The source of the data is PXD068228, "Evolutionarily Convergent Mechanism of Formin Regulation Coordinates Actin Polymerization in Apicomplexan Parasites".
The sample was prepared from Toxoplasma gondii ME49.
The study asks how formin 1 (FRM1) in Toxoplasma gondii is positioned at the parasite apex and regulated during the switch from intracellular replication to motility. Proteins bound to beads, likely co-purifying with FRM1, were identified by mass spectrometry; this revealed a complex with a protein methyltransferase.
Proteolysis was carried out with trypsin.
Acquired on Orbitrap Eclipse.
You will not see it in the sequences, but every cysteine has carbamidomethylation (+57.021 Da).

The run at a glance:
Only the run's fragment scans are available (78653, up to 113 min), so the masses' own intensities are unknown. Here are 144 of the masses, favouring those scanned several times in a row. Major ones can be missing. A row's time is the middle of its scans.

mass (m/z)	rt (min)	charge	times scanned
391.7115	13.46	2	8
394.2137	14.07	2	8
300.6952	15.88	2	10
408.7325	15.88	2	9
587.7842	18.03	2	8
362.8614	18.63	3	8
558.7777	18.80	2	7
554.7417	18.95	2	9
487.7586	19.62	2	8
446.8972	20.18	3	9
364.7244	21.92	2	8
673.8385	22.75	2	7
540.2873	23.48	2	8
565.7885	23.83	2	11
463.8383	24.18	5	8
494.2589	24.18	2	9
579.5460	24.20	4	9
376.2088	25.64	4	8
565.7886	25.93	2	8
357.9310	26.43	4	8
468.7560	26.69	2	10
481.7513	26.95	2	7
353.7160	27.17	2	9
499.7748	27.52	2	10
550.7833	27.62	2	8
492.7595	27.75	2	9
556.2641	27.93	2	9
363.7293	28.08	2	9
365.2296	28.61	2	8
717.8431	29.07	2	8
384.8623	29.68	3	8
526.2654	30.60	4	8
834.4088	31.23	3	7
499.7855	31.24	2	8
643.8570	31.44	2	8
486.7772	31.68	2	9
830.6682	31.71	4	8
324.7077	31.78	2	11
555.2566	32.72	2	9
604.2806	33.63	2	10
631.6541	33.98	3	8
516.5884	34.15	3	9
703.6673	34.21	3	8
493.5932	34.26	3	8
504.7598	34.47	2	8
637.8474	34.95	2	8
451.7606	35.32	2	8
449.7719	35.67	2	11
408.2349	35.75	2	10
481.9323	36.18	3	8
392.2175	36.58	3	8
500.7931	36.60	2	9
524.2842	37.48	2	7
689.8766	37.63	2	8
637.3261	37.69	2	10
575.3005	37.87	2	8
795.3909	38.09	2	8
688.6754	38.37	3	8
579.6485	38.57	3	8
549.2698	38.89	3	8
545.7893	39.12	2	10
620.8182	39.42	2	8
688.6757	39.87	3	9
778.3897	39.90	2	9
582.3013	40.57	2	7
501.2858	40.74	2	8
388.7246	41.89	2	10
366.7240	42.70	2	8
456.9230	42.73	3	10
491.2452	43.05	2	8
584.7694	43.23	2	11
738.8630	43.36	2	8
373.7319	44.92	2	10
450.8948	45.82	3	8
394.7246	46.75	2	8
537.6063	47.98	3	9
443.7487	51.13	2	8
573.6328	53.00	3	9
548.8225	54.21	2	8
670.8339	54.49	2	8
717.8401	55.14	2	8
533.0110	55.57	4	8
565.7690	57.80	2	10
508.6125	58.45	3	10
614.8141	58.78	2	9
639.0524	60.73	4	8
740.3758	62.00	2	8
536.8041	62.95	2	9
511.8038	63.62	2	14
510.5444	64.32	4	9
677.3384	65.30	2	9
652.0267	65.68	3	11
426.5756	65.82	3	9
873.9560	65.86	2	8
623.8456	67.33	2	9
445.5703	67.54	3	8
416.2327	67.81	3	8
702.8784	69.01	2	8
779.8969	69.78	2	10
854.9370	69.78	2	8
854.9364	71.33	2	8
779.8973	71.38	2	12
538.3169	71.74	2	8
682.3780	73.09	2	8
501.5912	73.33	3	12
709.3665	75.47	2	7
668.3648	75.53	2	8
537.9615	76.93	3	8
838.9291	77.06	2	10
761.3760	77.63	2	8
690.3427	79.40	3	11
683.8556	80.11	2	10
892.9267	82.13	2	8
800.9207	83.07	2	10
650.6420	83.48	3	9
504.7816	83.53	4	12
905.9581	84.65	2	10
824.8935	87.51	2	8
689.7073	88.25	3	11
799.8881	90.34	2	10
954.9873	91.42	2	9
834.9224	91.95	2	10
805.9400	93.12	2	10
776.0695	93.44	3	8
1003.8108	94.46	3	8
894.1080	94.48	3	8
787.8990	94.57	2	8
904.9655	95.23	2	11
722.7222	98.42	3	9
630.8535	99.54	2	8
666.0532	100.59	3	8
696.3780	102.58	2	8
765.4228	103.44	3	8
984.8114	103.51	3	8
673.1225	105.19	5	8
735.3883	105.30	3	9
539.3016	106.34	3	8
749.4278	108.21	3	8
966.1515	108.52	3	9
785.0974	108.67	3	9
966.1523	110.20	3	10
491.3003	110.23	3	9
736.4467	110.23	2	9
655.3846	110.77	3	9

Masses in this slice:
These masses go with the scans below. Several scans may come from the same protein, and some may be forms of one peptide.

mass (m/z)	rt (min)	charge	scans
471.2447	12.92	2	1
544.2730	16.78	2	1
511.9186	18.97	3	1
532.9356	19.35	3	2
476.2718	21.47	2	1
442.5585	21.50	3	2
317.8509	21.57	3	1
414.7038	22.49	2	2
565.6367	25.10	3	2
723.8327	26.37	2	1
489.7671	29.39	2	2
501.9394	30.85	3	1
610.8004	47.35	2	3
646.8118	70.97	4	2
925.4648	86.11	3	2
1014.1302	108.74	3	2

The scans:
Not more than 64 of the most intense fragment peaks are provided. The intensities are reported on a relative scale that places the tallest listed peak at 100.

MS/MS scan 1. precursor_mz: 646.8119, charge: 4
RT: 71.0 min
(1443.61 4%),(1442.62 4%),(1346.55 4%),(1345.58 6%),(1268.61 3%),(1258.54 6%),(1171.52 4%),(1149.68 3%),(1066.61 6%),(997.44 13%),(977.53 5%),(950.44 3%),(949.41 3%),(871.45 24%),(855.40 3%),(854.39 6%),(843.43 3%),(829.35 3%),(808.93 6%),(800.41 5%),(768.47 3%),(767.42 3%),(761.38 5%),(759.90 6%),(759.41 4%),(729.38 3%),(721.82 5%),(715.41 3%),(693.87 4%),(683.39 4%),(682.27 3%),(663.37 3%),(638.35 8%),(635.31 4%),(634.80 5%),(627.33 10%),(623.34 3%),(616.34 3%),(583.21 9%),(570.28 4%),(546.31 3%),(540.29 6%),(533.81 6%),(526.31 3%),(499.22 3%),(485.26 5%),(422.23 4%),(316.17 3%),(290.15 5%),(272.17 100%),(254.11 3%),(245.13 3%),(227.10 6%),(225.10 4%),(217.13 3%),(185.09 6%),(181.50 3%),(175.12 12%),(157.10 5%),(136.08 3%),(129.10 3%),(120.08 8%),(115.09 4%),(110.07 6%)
Suggested sequence: AAFLHSPFPSSSSPAFVHASDGDPR
Confidence in the match: 90%
Other possibilities: none close
Protein: RNA recognition motif-containing protein (TGME49_320100, A0A125YP27)
Fragment matches: 110.07 is imm H | 115.09 is a2 | 120.08 is imm F | 157.10 is int. SP-CO | 175.12 is y1 | 185.09 is int. SP | 217.13 is int. PF-CO | 225.10 is int. HS | 245.13 is int. PF | 272.17 is y2 | 290.15 is b3 | 316.17 is int. PAF | 485.26 is int. FLHS | 540.29 is b5 | 627.33 is b6 | 634.80 is y12++ | 854.39 is y8 | 871.45 is b8 | 1268.61 is y12

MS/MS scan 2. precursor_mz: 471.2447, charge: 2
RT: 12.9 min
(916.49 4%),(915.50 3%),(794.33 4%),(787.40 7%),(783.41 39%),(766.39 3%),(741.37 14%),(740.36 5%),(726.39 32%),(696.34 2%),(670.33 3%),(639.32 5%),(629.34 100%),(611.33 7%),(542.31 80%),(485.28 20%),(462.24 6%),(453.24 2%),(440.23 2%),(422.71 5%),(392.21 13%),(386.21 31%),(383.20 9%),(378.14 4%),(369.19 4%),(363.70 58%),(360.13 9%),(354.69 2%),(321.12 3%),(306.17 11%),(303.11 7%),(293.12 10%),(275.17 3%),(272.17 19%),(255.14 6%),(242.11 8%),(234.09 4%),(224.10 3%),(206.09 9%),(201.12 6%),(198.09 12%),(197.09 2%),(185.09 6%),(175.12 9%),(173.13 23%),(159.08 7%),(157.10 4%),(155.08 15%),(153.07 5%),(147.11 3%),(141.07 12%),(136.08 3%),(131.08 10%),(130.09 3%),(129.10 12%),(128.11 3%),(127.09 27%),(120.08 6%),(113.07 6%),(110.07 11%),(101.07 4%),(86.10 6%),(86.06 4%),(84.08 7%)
Suggested sequence: GTGPSGVNPR
Confidence in the match: 99%
Other possibilities: none close
Protein: RNA recognition motif-containing protein (TGME49_320100, A0A125YP27)
Fragment matches: 127.09 is int. GP-CO | 129.10 is int. GV-CO | 131.08 is a2 | 141.07 is b2-H2O | 155.08 is int. GP | 157.10 is int. GV | 159.08 is b2 | 175.12 is y1 | 185.09 is int. PS | 198.09 is b3-H2O | 224.10 is int. GPS-H2O | 242.11 is int. GPS | 255.14 is y2-NH3 | 272.17 is y2 | 306.17 is y6-H2O++ | 354.69 is y7-H2O++ | 363.70 is y7++ | 369.19 is y3-NH3 | 383.20 is y8-H2O++ | 386.21 is y3 | 392.21 is y8++ | 462.24 is parent-H2O++ | 485.28 is y4 | 542.31 is y5 | 611.33 is y6-H2O | 629.34 is y6 | 726.39 is y7 | 766.39 is y8-NH3 | 783.41 is y8

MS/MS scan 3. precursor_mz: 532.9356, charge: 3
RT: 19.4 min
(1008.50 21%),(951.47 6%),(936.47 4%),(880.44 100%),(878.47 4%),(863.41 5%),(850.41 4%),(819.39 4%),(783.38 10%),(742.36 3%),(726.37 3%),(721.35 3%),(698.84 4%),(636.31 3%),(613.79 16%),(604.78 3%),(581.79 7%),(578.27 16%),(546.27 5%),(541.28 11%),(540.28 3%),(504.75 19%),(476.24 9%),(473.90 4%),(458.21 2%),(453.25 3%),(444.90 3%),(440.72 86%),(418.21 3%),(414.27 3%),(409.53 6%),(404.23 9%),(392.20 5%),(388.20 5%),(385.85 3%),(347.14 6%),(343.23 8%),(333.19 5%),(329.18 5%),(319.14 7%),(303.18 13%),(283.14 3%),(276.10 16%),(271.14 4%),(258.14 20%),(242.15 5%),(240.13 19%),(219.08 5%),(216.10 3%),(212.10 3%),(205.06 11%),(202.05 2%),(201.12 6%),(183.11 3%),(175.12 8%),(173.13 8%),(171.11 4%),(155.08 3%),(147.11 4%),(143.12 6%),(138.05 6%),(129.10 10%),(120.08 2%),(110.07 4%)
Suggested sequence: LSGLAM(+15.99)GAPGGQHASAR
Confidence in the match: 99%
Other possibilities: none close
Protein: RNA recognition motif-containing protein (TGME49_320100, A0A125YP27)
Fragment matches: 110.07 is imm H | 143.12 is int. GL-CO | 155.08 is int. PG | 171.11 is int. GL | 173.13 is a2 | 175.12 is y1 | 183.11 is b2-H2O | 201.12 is b2 | 205.06 is int. M(+15.99)G | 212.10 is int. PGG | 219.08 is int. AM(+15.99) | 240.13 is b3-H2O | 242.15 is int. GLA | 258.14 is b3 | 271.14 is y5++ | 276.10 is int. AM(+15.99)G | 283.14 is int. GAPG | 329.18 is int. SGLA | 333.19 is y3 | 347.14 is int. AM(+15.99)GA | 392.20 is y8++ | 404.23 is y4 | 440.72 is y9++ | 476.24 is y10++ | 504.75 is y11++ | 541.28 is y5 | 546.27 is y12-CH4SO++ | 578.27 is y12++ | 581.79 is y13-CH4SO++ | 604.78 is y13-H2O++ | 613.79 is y13++ | 698.84 is y15++ | 726.37 is y7 | 742.36 is y16++ | 783.38 is y8 | 863.41 is y9-NH3 | 880.44 is y9 | 951.47 is y10 | 1008.50 is y11

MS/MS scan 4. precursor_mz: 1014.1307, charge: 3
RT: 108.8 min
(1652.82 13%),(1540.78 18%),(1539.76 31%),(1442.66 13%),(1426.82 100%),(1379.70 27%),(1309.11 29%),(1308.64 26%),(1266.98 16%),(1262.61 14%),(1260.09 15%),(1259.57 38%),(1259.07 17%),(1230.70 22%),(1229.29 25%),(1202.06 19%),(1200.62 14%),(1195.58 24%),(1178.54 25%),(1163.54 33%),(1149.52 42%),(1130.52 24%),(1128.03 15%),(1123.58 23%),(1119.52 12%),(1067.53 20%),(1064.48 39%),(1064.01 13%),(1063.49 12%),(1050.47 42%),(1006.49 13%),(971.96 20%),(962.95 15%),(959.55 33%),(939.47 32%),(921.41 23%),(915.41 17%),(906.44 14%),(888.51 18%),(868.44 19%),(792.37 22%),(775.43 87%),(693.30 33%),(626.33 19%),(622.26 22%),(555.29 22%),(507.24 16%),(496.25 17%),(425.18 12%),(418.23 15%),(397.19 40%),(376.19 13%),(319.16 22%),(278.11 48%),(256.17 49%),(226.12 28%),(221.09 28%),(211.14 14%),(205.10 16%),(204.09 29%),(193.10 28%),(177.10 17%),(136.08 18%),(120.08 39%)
Suggested sequence: GYGFVDFEDAESALCALQQANQAHVDGK
Confidence in the match: 99%
Other possibilities: none close
Protein: RNA recognition motif-containing protein (TGME49_320100, A0A125YP27)
Fragment matches: 120.08 is imm F | 136.08 is imm Y | 193.10 is a2 | 221.09 is b2 | 278.11 is b3 | 319.16 is y3 | 397.19 is a4 | 418.23 is y4 | 425.18 is b4 | 555.29 is y5 | 626.33 is y6 | 868.44 is y8 | 939.47 is y9 | 1063.49 is y20++ | 1067.53 is y10 | 1119.52 is y21-NH3++ | 1128.03 is y21++ | 1178.54 is y11-NH3 | 1195.58 is y11 | 1259.07 is y23++ | 1259.57 is y23++ isotope | 1379.70 is y13 | 1539.76 is y14 | 1652.82 is y15

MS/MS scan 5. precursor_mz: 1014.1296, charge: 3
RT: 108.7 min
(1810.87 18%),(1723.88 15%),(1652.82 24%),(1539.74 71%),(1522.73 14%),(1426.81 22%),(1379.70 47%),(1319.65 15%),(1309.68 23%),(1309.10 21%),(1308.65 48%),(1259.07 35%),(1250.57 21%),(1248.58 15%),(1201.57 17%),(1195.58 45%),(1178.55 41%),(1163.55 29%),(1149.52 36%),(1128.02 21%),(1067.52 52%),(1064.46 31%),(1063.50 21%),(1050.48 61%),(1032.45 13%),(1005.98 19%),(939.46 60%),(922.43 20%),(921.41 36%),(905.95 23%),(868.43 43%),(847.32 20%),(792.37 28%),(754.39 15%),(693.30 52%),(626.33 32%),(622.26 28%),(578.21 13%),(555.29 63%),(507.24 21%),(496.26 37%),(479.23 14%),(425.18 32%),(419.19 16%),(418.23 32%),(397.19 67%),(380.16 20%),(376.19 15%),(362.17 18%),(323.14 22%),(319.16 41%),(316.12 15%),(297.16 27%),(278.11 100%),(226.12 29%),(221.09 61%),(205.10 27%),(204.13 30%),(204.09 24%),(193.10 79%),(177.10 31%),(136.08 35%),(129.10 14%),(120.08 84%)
Same precursor as scan 4 and at about the same time. Shared peaks include scan 4's y10, y11, y13, y14, y15, y20++, y21++ and y23++.
Suggested sequence: GYGFVDFEDAESALCALQQANQAHVDGK
Confidence in the match: 99%
Other possibilities: none close
Protein: RNA recognition motif-containing protein (TGME49_320100, A0A125YP27)
Fragment matches: 120.08 is imm F | 129.10 is y1-H2O | 136.08 is imm Y | 177.10 is int. GF-CO | 193.10 is a2 | 204.13 is y2 | 205.10 is int. GF | 221.09 is b2 | 278.11 is b3 | 316.12 is int. EDA | 319.16 is y3 | 362.17 is int. FVD | 397.19 is a4 | 418.23 is y4 | 419.19 is int. GFVD | 425.18 is b4 | 555.29 is y5 | 626.33 is y6 | 754.39 is y7 | 868.43 is y8 | 905.95 is y17++ | 922.43 is y9-NH3 | 939.46 is y9 | 1005.98 is y19++ | 1063.50 is y20++ | 1067.52 is y10 | 1128.02 is y21++ | 1178.55 is y11-NH3 | 1195.58 is y11 | 1201.57 is y22++ | 1259.07 is y23++ | 1308.65 is y12 | 1379.70 is y13 | 1539.74 is y14 | 1652.82 is y15 | 1810.87 is y17

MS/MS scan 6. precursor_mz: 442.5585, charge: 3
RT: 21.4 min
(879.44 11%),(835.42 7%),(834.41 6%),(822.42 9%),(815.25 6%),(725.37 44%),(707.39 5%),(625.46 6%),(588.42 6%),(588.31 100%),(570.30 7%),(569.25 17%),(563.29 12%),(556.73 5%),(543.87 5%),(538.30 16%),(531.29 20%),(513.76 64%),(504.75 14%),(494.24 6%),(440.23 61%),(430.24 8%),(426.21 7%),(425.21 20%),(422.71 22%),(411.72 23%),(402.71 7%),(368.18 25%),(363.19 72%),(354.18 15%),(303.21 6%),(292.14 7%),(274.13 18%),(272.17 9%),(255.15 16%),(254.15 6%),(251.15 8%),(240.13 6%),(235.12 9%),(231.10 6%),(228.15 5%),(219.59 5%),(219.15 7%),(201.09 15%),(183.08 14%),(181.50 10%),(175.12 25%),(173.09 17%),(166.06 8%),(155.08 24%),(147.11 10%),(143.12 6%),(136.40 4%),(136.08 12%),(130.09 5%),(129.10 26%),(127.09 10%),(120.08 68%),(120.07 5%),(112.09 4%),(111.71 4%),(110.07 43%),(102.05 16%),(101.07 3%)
Suggested sequence: EAVFGPHGTASPR
Confidence in the match: 99%
Other possibilities: none close
Protein: RNA recognition motif-containing protein (TGME49_320100, A0A125YP27)
Fragment matches: 102.05 is a1 | 110.07 is imm H | 112.09 is imm R-NH3 | 120.08 is imm F | 127.09 is int. GP-CO | 155.08 is int. GP | 173.09 is a2 | 175.12 is y1 | 183.08 is b2-H2O | 201.09 is b2 | 235.12 is int. PH | 255.15 is y2-NH3 | 272.17 is y2 | 292.14 is int. GPH | 354.18 is y7-H2O++ | 363.19 is y7++ | 402.71 is y8-H2O++ | 411.72 is y8++ | 430.24 is y4 | 440.23 is y9++ | 504.75 is y10-H2O++ | 513.76 is y10++ | 531.29 is y5 | 563.29 is y11++ | 570.30 is y6-H2O | 588.31 is y6 | 725.37 is y7 | 822.42 is y8 | 879.44 is y9

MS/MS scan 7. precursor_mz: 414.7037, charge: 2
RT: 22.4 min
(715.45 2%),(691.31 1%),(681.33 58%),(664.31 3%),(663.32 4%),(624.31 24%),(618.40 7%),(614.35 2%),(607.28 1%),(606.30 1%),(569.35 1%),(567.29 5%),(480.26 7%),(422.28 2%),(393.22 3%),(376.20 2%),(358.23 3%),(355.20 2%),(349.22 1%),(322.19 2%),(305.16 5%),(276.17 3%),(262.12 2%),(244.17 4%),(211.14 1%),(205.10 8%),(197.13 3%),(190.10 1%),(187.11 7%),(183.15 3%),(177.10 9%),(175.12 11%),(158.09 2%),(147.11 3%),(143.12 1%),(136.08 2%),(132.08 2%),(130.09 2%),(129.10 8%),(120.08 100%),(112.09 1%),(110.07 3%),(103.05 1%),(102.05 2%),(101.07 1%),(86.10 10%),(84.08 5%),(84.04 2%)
Suggested sequence: FGGSSAFR
Confidence in the match: 99%
Other possibilities: none close
Protein: RNA recognition motif-containing protein (TGME49_320100, A0A125YP27)
Fragment matches: 112.09 is imm R-NH3 | 120.08 is imm F | 158.09 is y1-NH3 | 175.12 is y1 | 177.10 is a2 | 205.10 is b2 | 262.12 is b3 | 305.16 is y2-NH3 | 322.19 is y2 | 376.20 is y3-NH3 | 393.22 is y3 | 480.26 is y4 | 567.29 is y5 | 606.30 is y6-H2O | 607.28 is y6-NH3 | 624.31 is y6 | 663.32 is y7-H2O | 664.31 is y7-NH3 | 681.33 is y7

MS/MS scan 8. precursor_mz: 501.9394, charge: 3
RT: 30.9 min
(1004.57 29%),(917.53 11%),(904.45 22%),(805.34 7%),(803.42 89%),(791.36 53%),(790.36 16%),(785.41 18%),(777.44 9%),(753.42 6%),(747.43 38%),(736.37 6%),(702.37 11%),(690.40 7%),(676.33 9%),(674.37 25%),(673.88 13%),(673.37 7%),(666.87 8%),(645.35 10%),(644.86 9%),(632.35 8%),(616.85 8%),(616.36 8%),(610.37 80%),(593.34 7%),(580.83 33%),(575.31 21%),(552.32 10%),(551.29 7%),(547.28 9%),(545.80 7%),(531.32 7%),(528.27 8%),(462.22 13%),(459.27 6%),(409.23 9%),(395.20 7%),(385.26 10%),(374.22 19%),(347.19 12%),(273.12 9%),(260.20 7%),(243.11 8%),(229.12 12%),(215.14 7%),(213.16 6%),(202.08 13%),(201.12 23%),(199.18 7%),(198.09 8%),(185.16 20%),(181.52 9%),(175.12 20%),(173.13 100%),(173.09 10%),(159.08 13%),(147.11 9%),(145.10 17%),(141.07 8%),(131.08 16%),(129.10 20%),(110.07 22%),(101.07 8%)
Suggested sequence: ASGGAGVSGIHPQPLR
Confidence in the match: 99%
Other possibilities: none close
Protein: RNA recognition motif-containing protein (TGME49_320100, A0A125YP27)
Fragment matches: 101.07 is imm Q | 110.07 is imm H | 131.08 is a2 | 141.07 is b2-H2O | 159.08 is b2 | 175.12 is y1 | 198.09 is b3-H2O | 202.08 is int. SGG | 243.11 is int. GGAG | 273.12 is b4 | 374.22 is y6++ | 385.26 is y3 | 395.20 is int. SGIH | 459.27 is y8++ | 552.32 is y10++ | 580.83 is y11++ | 593.34 is y5-NH3 | 610.37 is y5 | 616.36 is y12++ | 644.86 is y13++ | 673.37 is y14++ | 747.43 is y6 | 917.53 is y8 | 1004.57 is y9
Likely interfering peptide: TVEVLDAEK, charge 2, m/z 502.27; its peaks: 147.11 is y1 | 201.12 is b2 | 347.19 is y3 | 462.22 is y4 | 575.31 is y5 | 674.37 is y6 | 803.42 is y7

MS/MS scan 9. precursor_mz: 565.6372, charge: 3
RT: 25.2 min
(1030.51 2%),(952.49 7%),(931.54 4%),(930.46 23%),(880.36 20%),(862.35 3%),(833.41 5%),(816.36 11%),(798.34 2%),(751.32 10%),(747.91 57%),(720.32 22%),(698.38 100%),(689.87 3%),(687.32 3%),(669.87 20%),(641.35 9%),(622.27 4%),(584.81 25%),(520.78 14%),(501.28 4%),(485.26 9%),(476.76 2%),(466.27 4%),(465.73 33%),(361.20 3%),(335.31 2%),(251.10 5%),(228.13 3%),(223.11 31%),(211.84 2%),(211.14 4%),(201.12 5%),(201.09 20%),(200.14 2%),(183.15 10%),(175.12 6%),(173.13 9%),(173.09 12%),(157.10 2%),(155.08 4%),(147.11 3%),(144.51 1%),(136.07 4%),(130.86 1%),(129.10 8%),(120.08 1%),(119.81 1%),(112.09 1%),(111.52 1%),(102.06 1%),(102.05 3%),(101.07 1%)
Suggested sequence: AEVGGIQAPSQRPTQR
Confidence in the match: 99%
Other possibilities: none close
Protein: RNA recognition motif-containing protein (TGME49_320100, A0A125YP27)
Fragment matches: 101.07 is imm Q | 102.05 is imm E | 112.09 is imm R-NH3 | 129.10 is int. VG-CO | 157.10 is int. VG | 173.09 is a2 | 175.12 is y1 | 201.09 is b2 | 228.13 is int. GGI | 476.76 is y8-NH3++ | 485.26 is y8++ | 501.28 is y4 | 520.78 is y9++ | 584.81 is y10++ | 641.35 is y11++ | 669.87 is y12++ | 689.87 is y13-NH3++ | 698.38 is y13++ | 747.91 is y14++ | 952.49 is y8-NH3

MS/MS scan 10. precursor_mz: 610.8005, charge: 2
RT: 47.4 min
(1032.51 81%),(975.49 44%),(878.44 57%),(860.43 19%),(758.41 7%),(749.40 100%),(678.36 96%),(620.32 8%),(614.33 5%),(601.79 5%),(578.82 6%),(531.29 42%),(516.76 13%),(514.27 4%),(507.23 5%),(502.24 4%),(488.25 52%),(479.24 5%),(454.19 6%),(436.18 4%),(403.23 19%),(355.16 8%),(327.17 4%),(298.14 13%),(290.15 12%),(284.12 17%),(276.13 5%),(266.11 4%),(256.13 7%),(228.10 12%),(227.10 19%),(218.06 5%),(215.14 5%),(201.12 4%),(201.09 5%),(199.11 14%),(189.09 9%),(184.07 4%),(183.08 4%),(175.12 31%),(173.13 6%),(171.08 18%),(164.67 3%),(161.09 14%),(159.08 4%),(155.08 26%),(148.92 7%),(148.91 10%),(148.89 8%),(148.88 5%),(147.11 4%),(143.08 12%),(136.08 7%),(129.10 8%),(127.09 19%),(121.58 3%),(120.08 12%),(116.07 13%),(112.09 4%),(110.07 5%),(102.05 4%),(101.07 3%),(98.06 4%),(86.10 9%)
Suggested sequence: STGPEAFQLDR
Confidence in the match: 99%
Other possibilities: none close
Protein: RNA recognition motif-containing protein (TGME49_320100, A0A125YP27)
Fragment matches: 86.10 is imm L/I | 101.07 is imm Q | 102.05 is imm E | 112.09 is imm R-NH3 | 120.08 is imm F | 127.09 is int. GP-CO | 155.08 is int. GP | 159.08 is int. TG | 161.09 is a2 | 171.08 is b2-H2O | 175.12 is y1 | 183.08 is int. EA-H2O | 189.09 is b2 | 199.11 is int. PE-CO | 201.09 is int. EA | 227.10 is int. PE | 228.10 is b3-H2O | 256.13 is int. TGP | 266.11 is int. GPE-H2O | 276.13 is int. FQ | 284.12 is int. GPE | 290.15 is y2 | 298.14 is int. PEA | 355.16 is int. GPEA | 403.23 is y3 | 454.19 is b5-H2O | 479.24 is y8-H2O++ | 488.25 is y8++ | 514.27 is y4-NH3 | 516.76 is y9++ | 531.29 is y4 | 601.79 is parent-H2O++ | 678.36 is y5 | 749.40 is y6 | 860.43 is y7-H2O | 878.44 is y7 | 975.49 is y8 | 1032.51 is y9

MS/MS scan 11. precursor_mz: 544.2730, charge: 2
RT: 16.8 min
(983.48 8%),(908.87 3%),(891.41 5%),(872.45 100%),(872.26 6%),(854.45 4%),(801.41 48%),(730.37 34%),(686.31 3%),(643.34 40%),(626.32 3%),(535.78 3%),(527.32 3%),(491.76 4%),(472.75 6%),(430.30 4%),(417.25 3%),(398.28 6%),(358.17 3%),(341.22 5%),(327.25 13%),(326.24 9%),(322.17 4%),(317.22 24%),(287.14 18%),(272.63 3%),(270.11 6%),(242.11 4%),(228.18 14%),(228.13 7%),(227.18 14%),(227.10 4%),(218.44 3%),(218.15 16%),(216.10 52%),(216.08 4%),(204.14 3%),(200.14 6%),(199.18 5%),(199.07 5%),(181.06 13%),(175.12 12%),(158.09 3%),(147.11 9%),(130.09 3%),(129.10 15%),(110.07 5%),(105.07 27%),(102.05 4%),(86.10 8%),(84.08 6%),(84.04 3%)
Suggested sequence: SQAASPELER
Confidence in the match: 99%
Other possibilities: none close
Protein: RNA recognition motif-containing protein (TGME49_320100, A0A125YP27)
Fragment matches: 84.04 is imm E-H2O | 86.10 is imm L/I | 102.05 is imm E | 158.09 is y1-NH3 | 175.12 is y1 | 199.07 is b2-NH3 | 216.10 is b2 | 227.10 is int. PE | 270.11 is b3-NH3 | 287.14 is b3 | 322.17 is y5++ | 358.17 is b4 | 417.25 is y3 | 626.32 is y5-NH3 | 643.34 is y5 | 730.37 is y6 | 801.41 is y7 | 872.45 is y8 | 983.48 is y9-NH3

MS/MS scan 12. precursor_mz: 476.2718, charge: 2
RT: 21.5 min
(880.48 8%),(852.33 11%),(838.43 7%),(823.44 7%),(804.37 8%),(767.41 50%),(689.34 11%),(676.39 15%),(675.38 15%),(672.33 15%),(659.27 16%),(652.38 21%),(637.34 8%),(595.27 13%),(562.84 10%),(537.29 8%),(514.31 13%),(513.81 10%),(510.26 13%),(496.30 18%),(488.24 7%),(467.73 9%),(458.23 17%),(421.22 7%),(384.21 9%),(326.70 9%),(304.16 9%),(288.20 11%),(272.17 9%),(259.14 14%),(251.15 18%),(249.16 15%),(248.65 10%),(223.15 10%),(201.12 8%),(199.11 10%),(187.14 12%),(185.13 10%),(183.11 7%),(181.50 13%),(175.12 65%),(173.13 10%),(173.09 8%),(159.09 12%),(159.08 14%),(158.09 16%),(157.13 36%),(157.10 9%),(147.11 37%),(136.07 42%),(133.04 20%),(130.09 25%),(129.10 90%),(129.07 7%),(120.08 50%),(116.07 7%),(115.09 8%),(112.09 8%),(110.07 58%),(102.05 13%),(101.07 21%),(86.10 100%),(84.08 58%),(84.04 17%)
Suggested sequence: ALDGVHAIR
Confidence in the match: 95%
Other possibilities: none close
Protein: RNA recognition motif-containing protein (TGME49_320100, A0A125YP27)
Fragment matches: 86.10 is imm L/I | 110.07 is imm H | 112.09 is imm R-NH3 | 157.13 is a2 | 158.09 is y1-NH3 | 175.12 is y1 | 185.13 is b2 | 248.65 is y4++ | 288.20 is y2 | 326.70 is y6++ | 384.21 is y7++ | 496.30 is y4 | 652.38 is y6 | 767.41 is y7

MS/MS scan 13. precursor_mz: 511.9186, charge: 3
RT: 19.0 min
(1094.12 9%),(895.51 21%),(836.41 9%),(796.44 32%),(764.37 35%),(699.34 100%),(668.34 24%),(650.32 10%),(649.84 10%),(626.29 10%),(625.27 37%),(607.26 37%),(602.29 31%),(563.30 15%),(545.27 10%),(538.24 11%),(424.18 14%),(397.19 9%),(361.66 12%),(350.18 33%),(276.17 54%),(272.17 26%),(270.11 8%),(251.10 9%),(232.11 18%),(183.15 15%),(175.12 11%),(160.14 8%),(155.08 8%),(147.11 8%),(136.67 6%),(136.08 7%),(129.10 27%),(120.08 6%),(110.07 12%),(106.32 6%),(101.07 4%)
Suggested sequence: GHQGSASPIPGGPDTR
Confidence in the match: 99%
Other possibilities: none close
Protein: RNA recognition motif-containing protein (TGME49_320100, A0A125YP27)
Fragment matches: 101.07 is imm Q | 110.07 is imm H | 155.08 is int. PG | 175.12 is y1 | 270.11 is int. GPD | 276.17 is y2 | 350.18 is y7++ | 361.66 is b8++ | 424.18 is int. PGGPD | 538.24 is b6 | 545.27 is y5 | 602.29 is y6 | 607.26 is b7-H2O | 625.27 is b7 | 699.34 is y7

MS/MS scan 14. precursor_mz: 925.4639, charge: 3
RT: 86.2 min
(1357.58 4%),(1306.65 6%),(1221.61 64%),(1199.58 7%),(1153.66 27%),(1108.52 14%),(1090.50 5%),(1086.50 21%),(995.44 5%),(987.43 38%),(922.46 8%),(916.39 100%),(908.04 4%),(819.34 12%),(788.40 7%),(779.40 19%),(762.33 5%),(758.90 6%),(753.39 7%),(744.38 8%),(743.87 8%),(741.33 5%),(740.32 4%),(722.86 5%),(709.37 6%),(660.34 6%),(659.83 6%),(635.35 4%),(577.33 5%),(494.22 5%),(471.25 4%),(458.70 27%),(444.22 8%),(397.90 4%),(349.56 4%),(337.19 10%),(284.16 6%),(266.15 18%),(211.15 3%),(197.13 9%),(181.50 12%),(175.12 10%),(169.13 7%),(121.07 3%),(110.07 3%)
Suggested sequence: ALDSSEHPASLLPVSALVAPGGTCPGDR
Confidence in the match: 99%
Other possibilities: none close
Protein: RNA recognition motif-containing protein (TGME49_320100, A0A125YP27)
Fragment matches: 110.07 is imm H | 169.13 is int. PV-CO | 175.12 is y1 | 197.13 is int. PV | 211.15 is int. LP | 266.15 is int. PVS-H2O | 284.16 is int. PVS | 444.22 is y4 | 458.70 is y9++ | 494.22 is y10++ | 659.83 is b13++ | 709.37 is b14++ | 740.32 is b7 | 743.87 is b15-H2O++ | 779.40 is b16-H2O++ | 788.40 is b16++ | 819.34 is y8 | 916.39 is y9 | 987.43 is y10 | 995.44 is b10 | 1086.50 is y11 | 1090.50 is b11-H2O | 1108.52 is b11 | 1199.58 is y12 | 1221.61 is b12

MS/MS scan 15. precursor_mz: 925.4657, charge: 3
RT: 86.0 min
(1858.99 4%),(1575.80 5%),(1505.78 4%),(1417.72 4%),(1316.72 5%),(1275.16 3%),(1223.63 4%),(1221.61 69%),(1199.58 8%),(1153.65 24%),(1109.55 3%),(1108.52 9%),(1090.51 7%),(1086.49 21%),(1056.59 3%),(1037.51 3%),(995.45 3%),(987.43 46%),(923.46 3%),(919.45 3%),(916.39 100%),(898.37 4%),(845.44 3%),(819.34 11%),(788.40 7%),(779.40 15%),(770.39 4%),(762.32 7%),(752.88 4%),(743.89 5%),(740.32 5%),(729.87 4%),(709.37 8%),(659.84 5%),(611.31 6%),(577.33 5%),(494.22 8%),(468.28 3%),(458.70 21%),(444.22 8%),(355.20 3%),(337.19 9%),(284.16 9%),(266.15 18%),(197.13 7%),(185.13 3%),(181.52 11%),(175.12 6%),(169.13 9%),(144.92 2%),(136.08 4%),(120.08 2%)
Same precursor as scan 14 and at about the same time. The peaks in common include scan 14's y4, y8, y9, y9++, y10, y10++, y11 and y12.
Suggested sequence: ALDSSEHPASLLPVSALVAPGGTCPGDR
Confidence in the match: 99%
Other possibilities: none close
Protein: RNA recognition motif-containing protein (TGME49_320100, A0A125YP27)
Fragment matches: 169.13 is int. PV-CO | 175.12 is y1 | 185.13 is b2 | 197.13 is int. PV | 266.15 is int. PVS-H2O | 284.16 is int. PVS | 355.20 is int. PVSA | 444.22 is y4 | 458.70 is y9++ | 468.28 is int. PVSAL | 494.22 is y10++ | 611.31 is b12++ | 659.84 is b13++ | 709.37 is b14++ | 740.32 is b7 | 743.89 is b15-H2O++ | 752.88 is b15++ | 762.32 is y7 | 779.40 is b16-H2O++ | 788.40 is b16++ | 819.34 is y8 | 898.37 is y9-H2O | 916.39 is y9 | 919.45 is parent-H2O+++ | 987.43 is y10 | 995.45 is b10 | 1086.49 is y11 | 1090.51 is b11-H2O | 1108.52 is b11 | 1199.58 is y12 | 1221.61 is b12 | 1417.72 is b14 | 1575.80 is b16 | 1858.99 is b19

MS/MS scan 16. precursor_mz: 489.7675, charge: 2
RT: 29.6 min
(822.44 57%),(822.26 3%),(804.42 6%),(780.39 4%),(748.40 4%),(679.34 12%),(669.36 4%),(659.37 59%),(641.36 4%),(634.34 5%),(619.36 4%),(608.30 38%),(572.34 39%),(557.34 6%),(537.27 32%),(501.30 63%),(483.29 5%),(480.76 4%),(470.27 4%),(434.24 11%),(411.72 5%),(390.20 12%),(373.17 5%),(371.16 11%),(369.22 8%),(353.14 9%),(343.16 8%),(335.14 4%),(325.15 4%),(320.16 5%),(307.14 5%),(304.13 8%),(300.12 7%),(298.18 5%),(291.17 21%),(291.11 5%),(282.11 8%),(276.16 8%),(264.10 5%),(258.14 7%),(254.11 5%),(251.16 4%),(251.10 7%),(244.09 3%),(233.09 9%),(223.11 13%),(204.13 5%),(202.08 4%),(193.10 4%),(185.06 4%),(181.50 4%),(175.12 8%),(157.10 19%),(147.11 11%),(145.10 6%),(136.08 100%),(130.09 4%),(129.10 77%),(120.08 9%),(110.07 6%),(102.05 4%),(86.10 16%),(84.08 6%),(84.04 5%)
Suggested sequence: GVYSAPLSGK
Confidence in the match: 99%
Other possibilities: none close
Protein: RNA recognition motif-containing protein (TGME49_320100, A0A125YP27)
Fragment matches: 84.08 is imm K-NH3 | 86.10 is imm L/I | 129.10 is a2 | 130.09 is y1-NH3 | 136.08 is imm Y | 147.11 is y1 | 157.10 is b2 | 204.13 is y2 | 223.11 is int. YS-CO | 233.09 is int. YS-H2O | 251.10 is int. YS | 251.16 is y5++ | 258.14 is int. LSG | 291.17 is y3 | 298.18 is int. PLS | 320.16 is b3 | 411.72 is y8++ | 480.76 is parent-H2O++ | 483.29 is y5-H2O | 501.30 is y5 | 572.34 is y6 | 641.36 is y7-H2O | 659.37 is y7 | 804.42 is y8-H2O | 822.44 is y8

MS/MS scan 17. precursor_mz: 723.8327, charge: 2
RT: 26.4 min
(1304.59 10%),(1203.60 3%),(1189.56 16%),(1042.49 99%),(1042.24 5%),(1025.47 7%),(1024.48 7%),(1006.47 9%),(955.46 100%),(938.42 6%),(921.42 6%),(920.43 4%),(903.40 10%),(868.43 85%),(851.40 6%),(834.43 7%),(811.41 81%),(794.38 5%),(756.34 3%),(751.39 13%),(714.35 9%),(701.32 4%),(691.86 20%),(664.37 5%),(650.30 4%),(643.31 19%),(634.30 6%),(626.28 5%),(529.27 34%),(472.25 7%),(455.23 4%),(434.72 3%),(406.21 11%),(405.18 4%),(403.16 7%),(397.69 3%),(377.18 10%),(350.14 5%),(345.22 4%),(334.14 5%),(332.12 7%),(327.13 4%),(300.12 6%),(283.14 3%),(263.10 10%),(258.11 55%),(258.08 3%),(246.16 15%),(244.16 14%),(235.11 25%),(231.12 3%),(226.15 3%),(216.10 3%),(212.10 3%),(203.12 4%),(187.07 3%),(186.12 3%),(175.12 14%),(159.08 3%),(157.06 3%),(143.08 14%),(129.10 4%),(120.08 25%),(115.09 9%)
Suggested sequence: AADFSSGPANGPEAR
Confidence in the match: 99%
Other possibilities: none close
Protein: RNA recognition motif-containing protein (TGME49_320100, A0A125YP27)
Fragment matches: 115.09 is a2 | 120.08 is imm F | 143.08 is b2 | 159.08 is int. AD-CO | 175.12 is y1 | 187.07 is int. AD | 235.11 is int. FS | 246.16 is y2 | 258.11 is b3 | 263.10 is int. DF | 283.14 is int. PAN | 332.12 is int. DFS-H2O | 334.14 is int. ADF | 350.14 is int. DFS | 377.18 is a4 | 397.69 is y8-NH3++ | 405.18 is b4 | 406.21 is y8++ | 434.72 is y9++ | 455.23 is y4-NH3 | 472.25 is y4 | 529.27 is y5 | 626.28 is y6-NH3 | 643.31 is y6 | 714.35 is y7 | 794.38 is y8-NH3 | 811.41 is y8 | 851.40 is y9-NH3 | 868.43 is y9 | 938.42 is y10-NH3 | 955.46 is y10 | 1024.48 is y11-H2O | 1025.47 is y11-NH3 | 1042.49 is y11 | 1189.56 is y12 | 1304.59 is y13

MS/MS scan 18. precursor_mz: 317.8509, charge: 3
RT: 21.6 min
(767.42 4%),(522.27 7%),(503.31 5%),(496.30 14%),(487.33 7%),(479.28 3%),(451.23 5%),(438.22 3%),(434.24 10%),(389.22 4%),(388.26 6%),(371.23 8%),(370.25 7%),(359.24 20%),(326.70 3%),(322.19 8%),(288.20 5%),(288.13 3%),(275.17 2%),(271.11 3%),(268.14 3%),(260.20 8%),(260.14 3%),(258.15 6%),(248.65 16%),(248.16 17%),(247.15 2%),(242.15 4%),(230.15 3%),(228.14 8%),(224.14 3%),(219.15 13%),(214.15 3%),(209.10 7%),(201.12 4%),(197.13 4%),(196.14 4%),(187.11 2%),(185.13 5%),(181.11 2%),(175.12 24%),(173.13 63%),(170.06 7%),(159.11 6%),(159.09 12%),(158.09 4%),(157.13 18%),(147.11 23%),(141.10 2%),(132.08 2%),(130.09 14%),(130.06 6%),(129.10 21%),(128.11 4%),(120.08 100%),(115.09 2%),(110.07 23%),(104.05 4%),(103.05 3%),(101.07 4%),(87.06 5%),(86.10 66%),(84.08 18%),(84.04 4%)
Same neutral mass as scan 12, at another charge and at about the same time. The peaks in common include scan 12's b2, y1, y2, y4, y4++, y6++ and y7.
Suggested sequence: ALDGVHAIR
Confidence in the match: 99%
Other possibilities: none close
Protein: RNA recognition motif-containing protein (TGME49_320100, A0A125YP27)
Fragment matches: 86.10 is imm L/I | 110.07 is imm H | 157.13 is a2 | 158.09 is y1-NH3 | 175.12 is y1 | 185.13 is b2 | 248.65 is y4++ | 288.20 is y2 | 322.19 is int. HAI | 326.70 is y6++ | 359.24 is y3 | 389.22 is b8++ | 479.28 is y4-NH3 | 496.30 is y4 | 767.42 is y7

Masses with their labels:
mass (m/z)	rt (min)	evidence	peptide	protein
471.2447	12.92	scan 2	GTGPSGVNPR	RNA recognition motif-containing protein (A0A125YP27)
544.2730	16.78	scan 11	SQAASPELER	RNA recognition motif-containing protein (A0A125YP27)
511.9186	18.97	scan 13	GHQGSASPIPGGPDTR	RNA recognition motif-containing protein (A0A125YP27)
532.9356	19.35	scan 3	LSGLAM(+15.99)GAPGGQHASAR	RNA recognition motif-containing protein (A0A125YP27)
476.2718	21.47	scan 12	ALDGVHAIR	RNA recognition motif-containing protein (A0A125YP27)
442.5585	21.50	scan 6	EAVFGPHGTASPR	RNA recognition motif-containing protein (A0A125YP27)
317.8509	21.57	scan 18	ALDGVHAIR	RNA recognition motif-containing protein (A0A125YP27)
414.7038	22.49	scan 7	FGGSSAFR	RNA recognition motif-containing protein (A0A125YP27)
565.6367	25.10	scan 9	AEVGGIQAPSQRPTQR	RNA recognition motif-containing protein (A0A125YP27)
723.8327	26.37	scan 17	AADFSSGPANGPEAR	RNA recognition motif-containing protein (A0A125YP27)
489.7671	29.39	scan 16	GVYSAPLSGK	RNA recognition motif-containing protein (A0A125YP27)
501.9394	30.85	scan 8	ASGGAGVSGIHPQPLR	RNA recognition motif-containing protein (A0A125YP27)
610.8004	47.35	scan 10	STGPEAFQLDR	RNA recognition motif-containing protein (A0A125YP27)
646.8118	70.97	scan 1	AAFLHSPFPSSSSPAFVHASDGDPR	RNA recognition motif-containing protein (A0A125YP27)
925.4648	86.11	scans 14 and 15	ALDSSEHPASLLPVSALVAPGGTCPGDR	RNA recognition motif-containing protein (A0A125YP27)
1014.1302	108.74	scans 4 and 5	GYGFVDFEDAESALCALQQANQAHVDGK	RNA recognition motif-containing protein (A0A125YP27)

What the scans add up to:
- Scans 1, 2, 3, 4, 5, 6, 7, 8, 9, 10, 11, 12, 13, 14, 15, 16, 17 and 18: 15 peptides of RNA recognition motif-containing protein (TGME49_320100, A0A125YP27). These scans cover residues 432-459, 538-550, 576-585, 665-699, 842-851, 867-874, 891-944, 1037-1052 and 1142-1199 of its 1216 residues.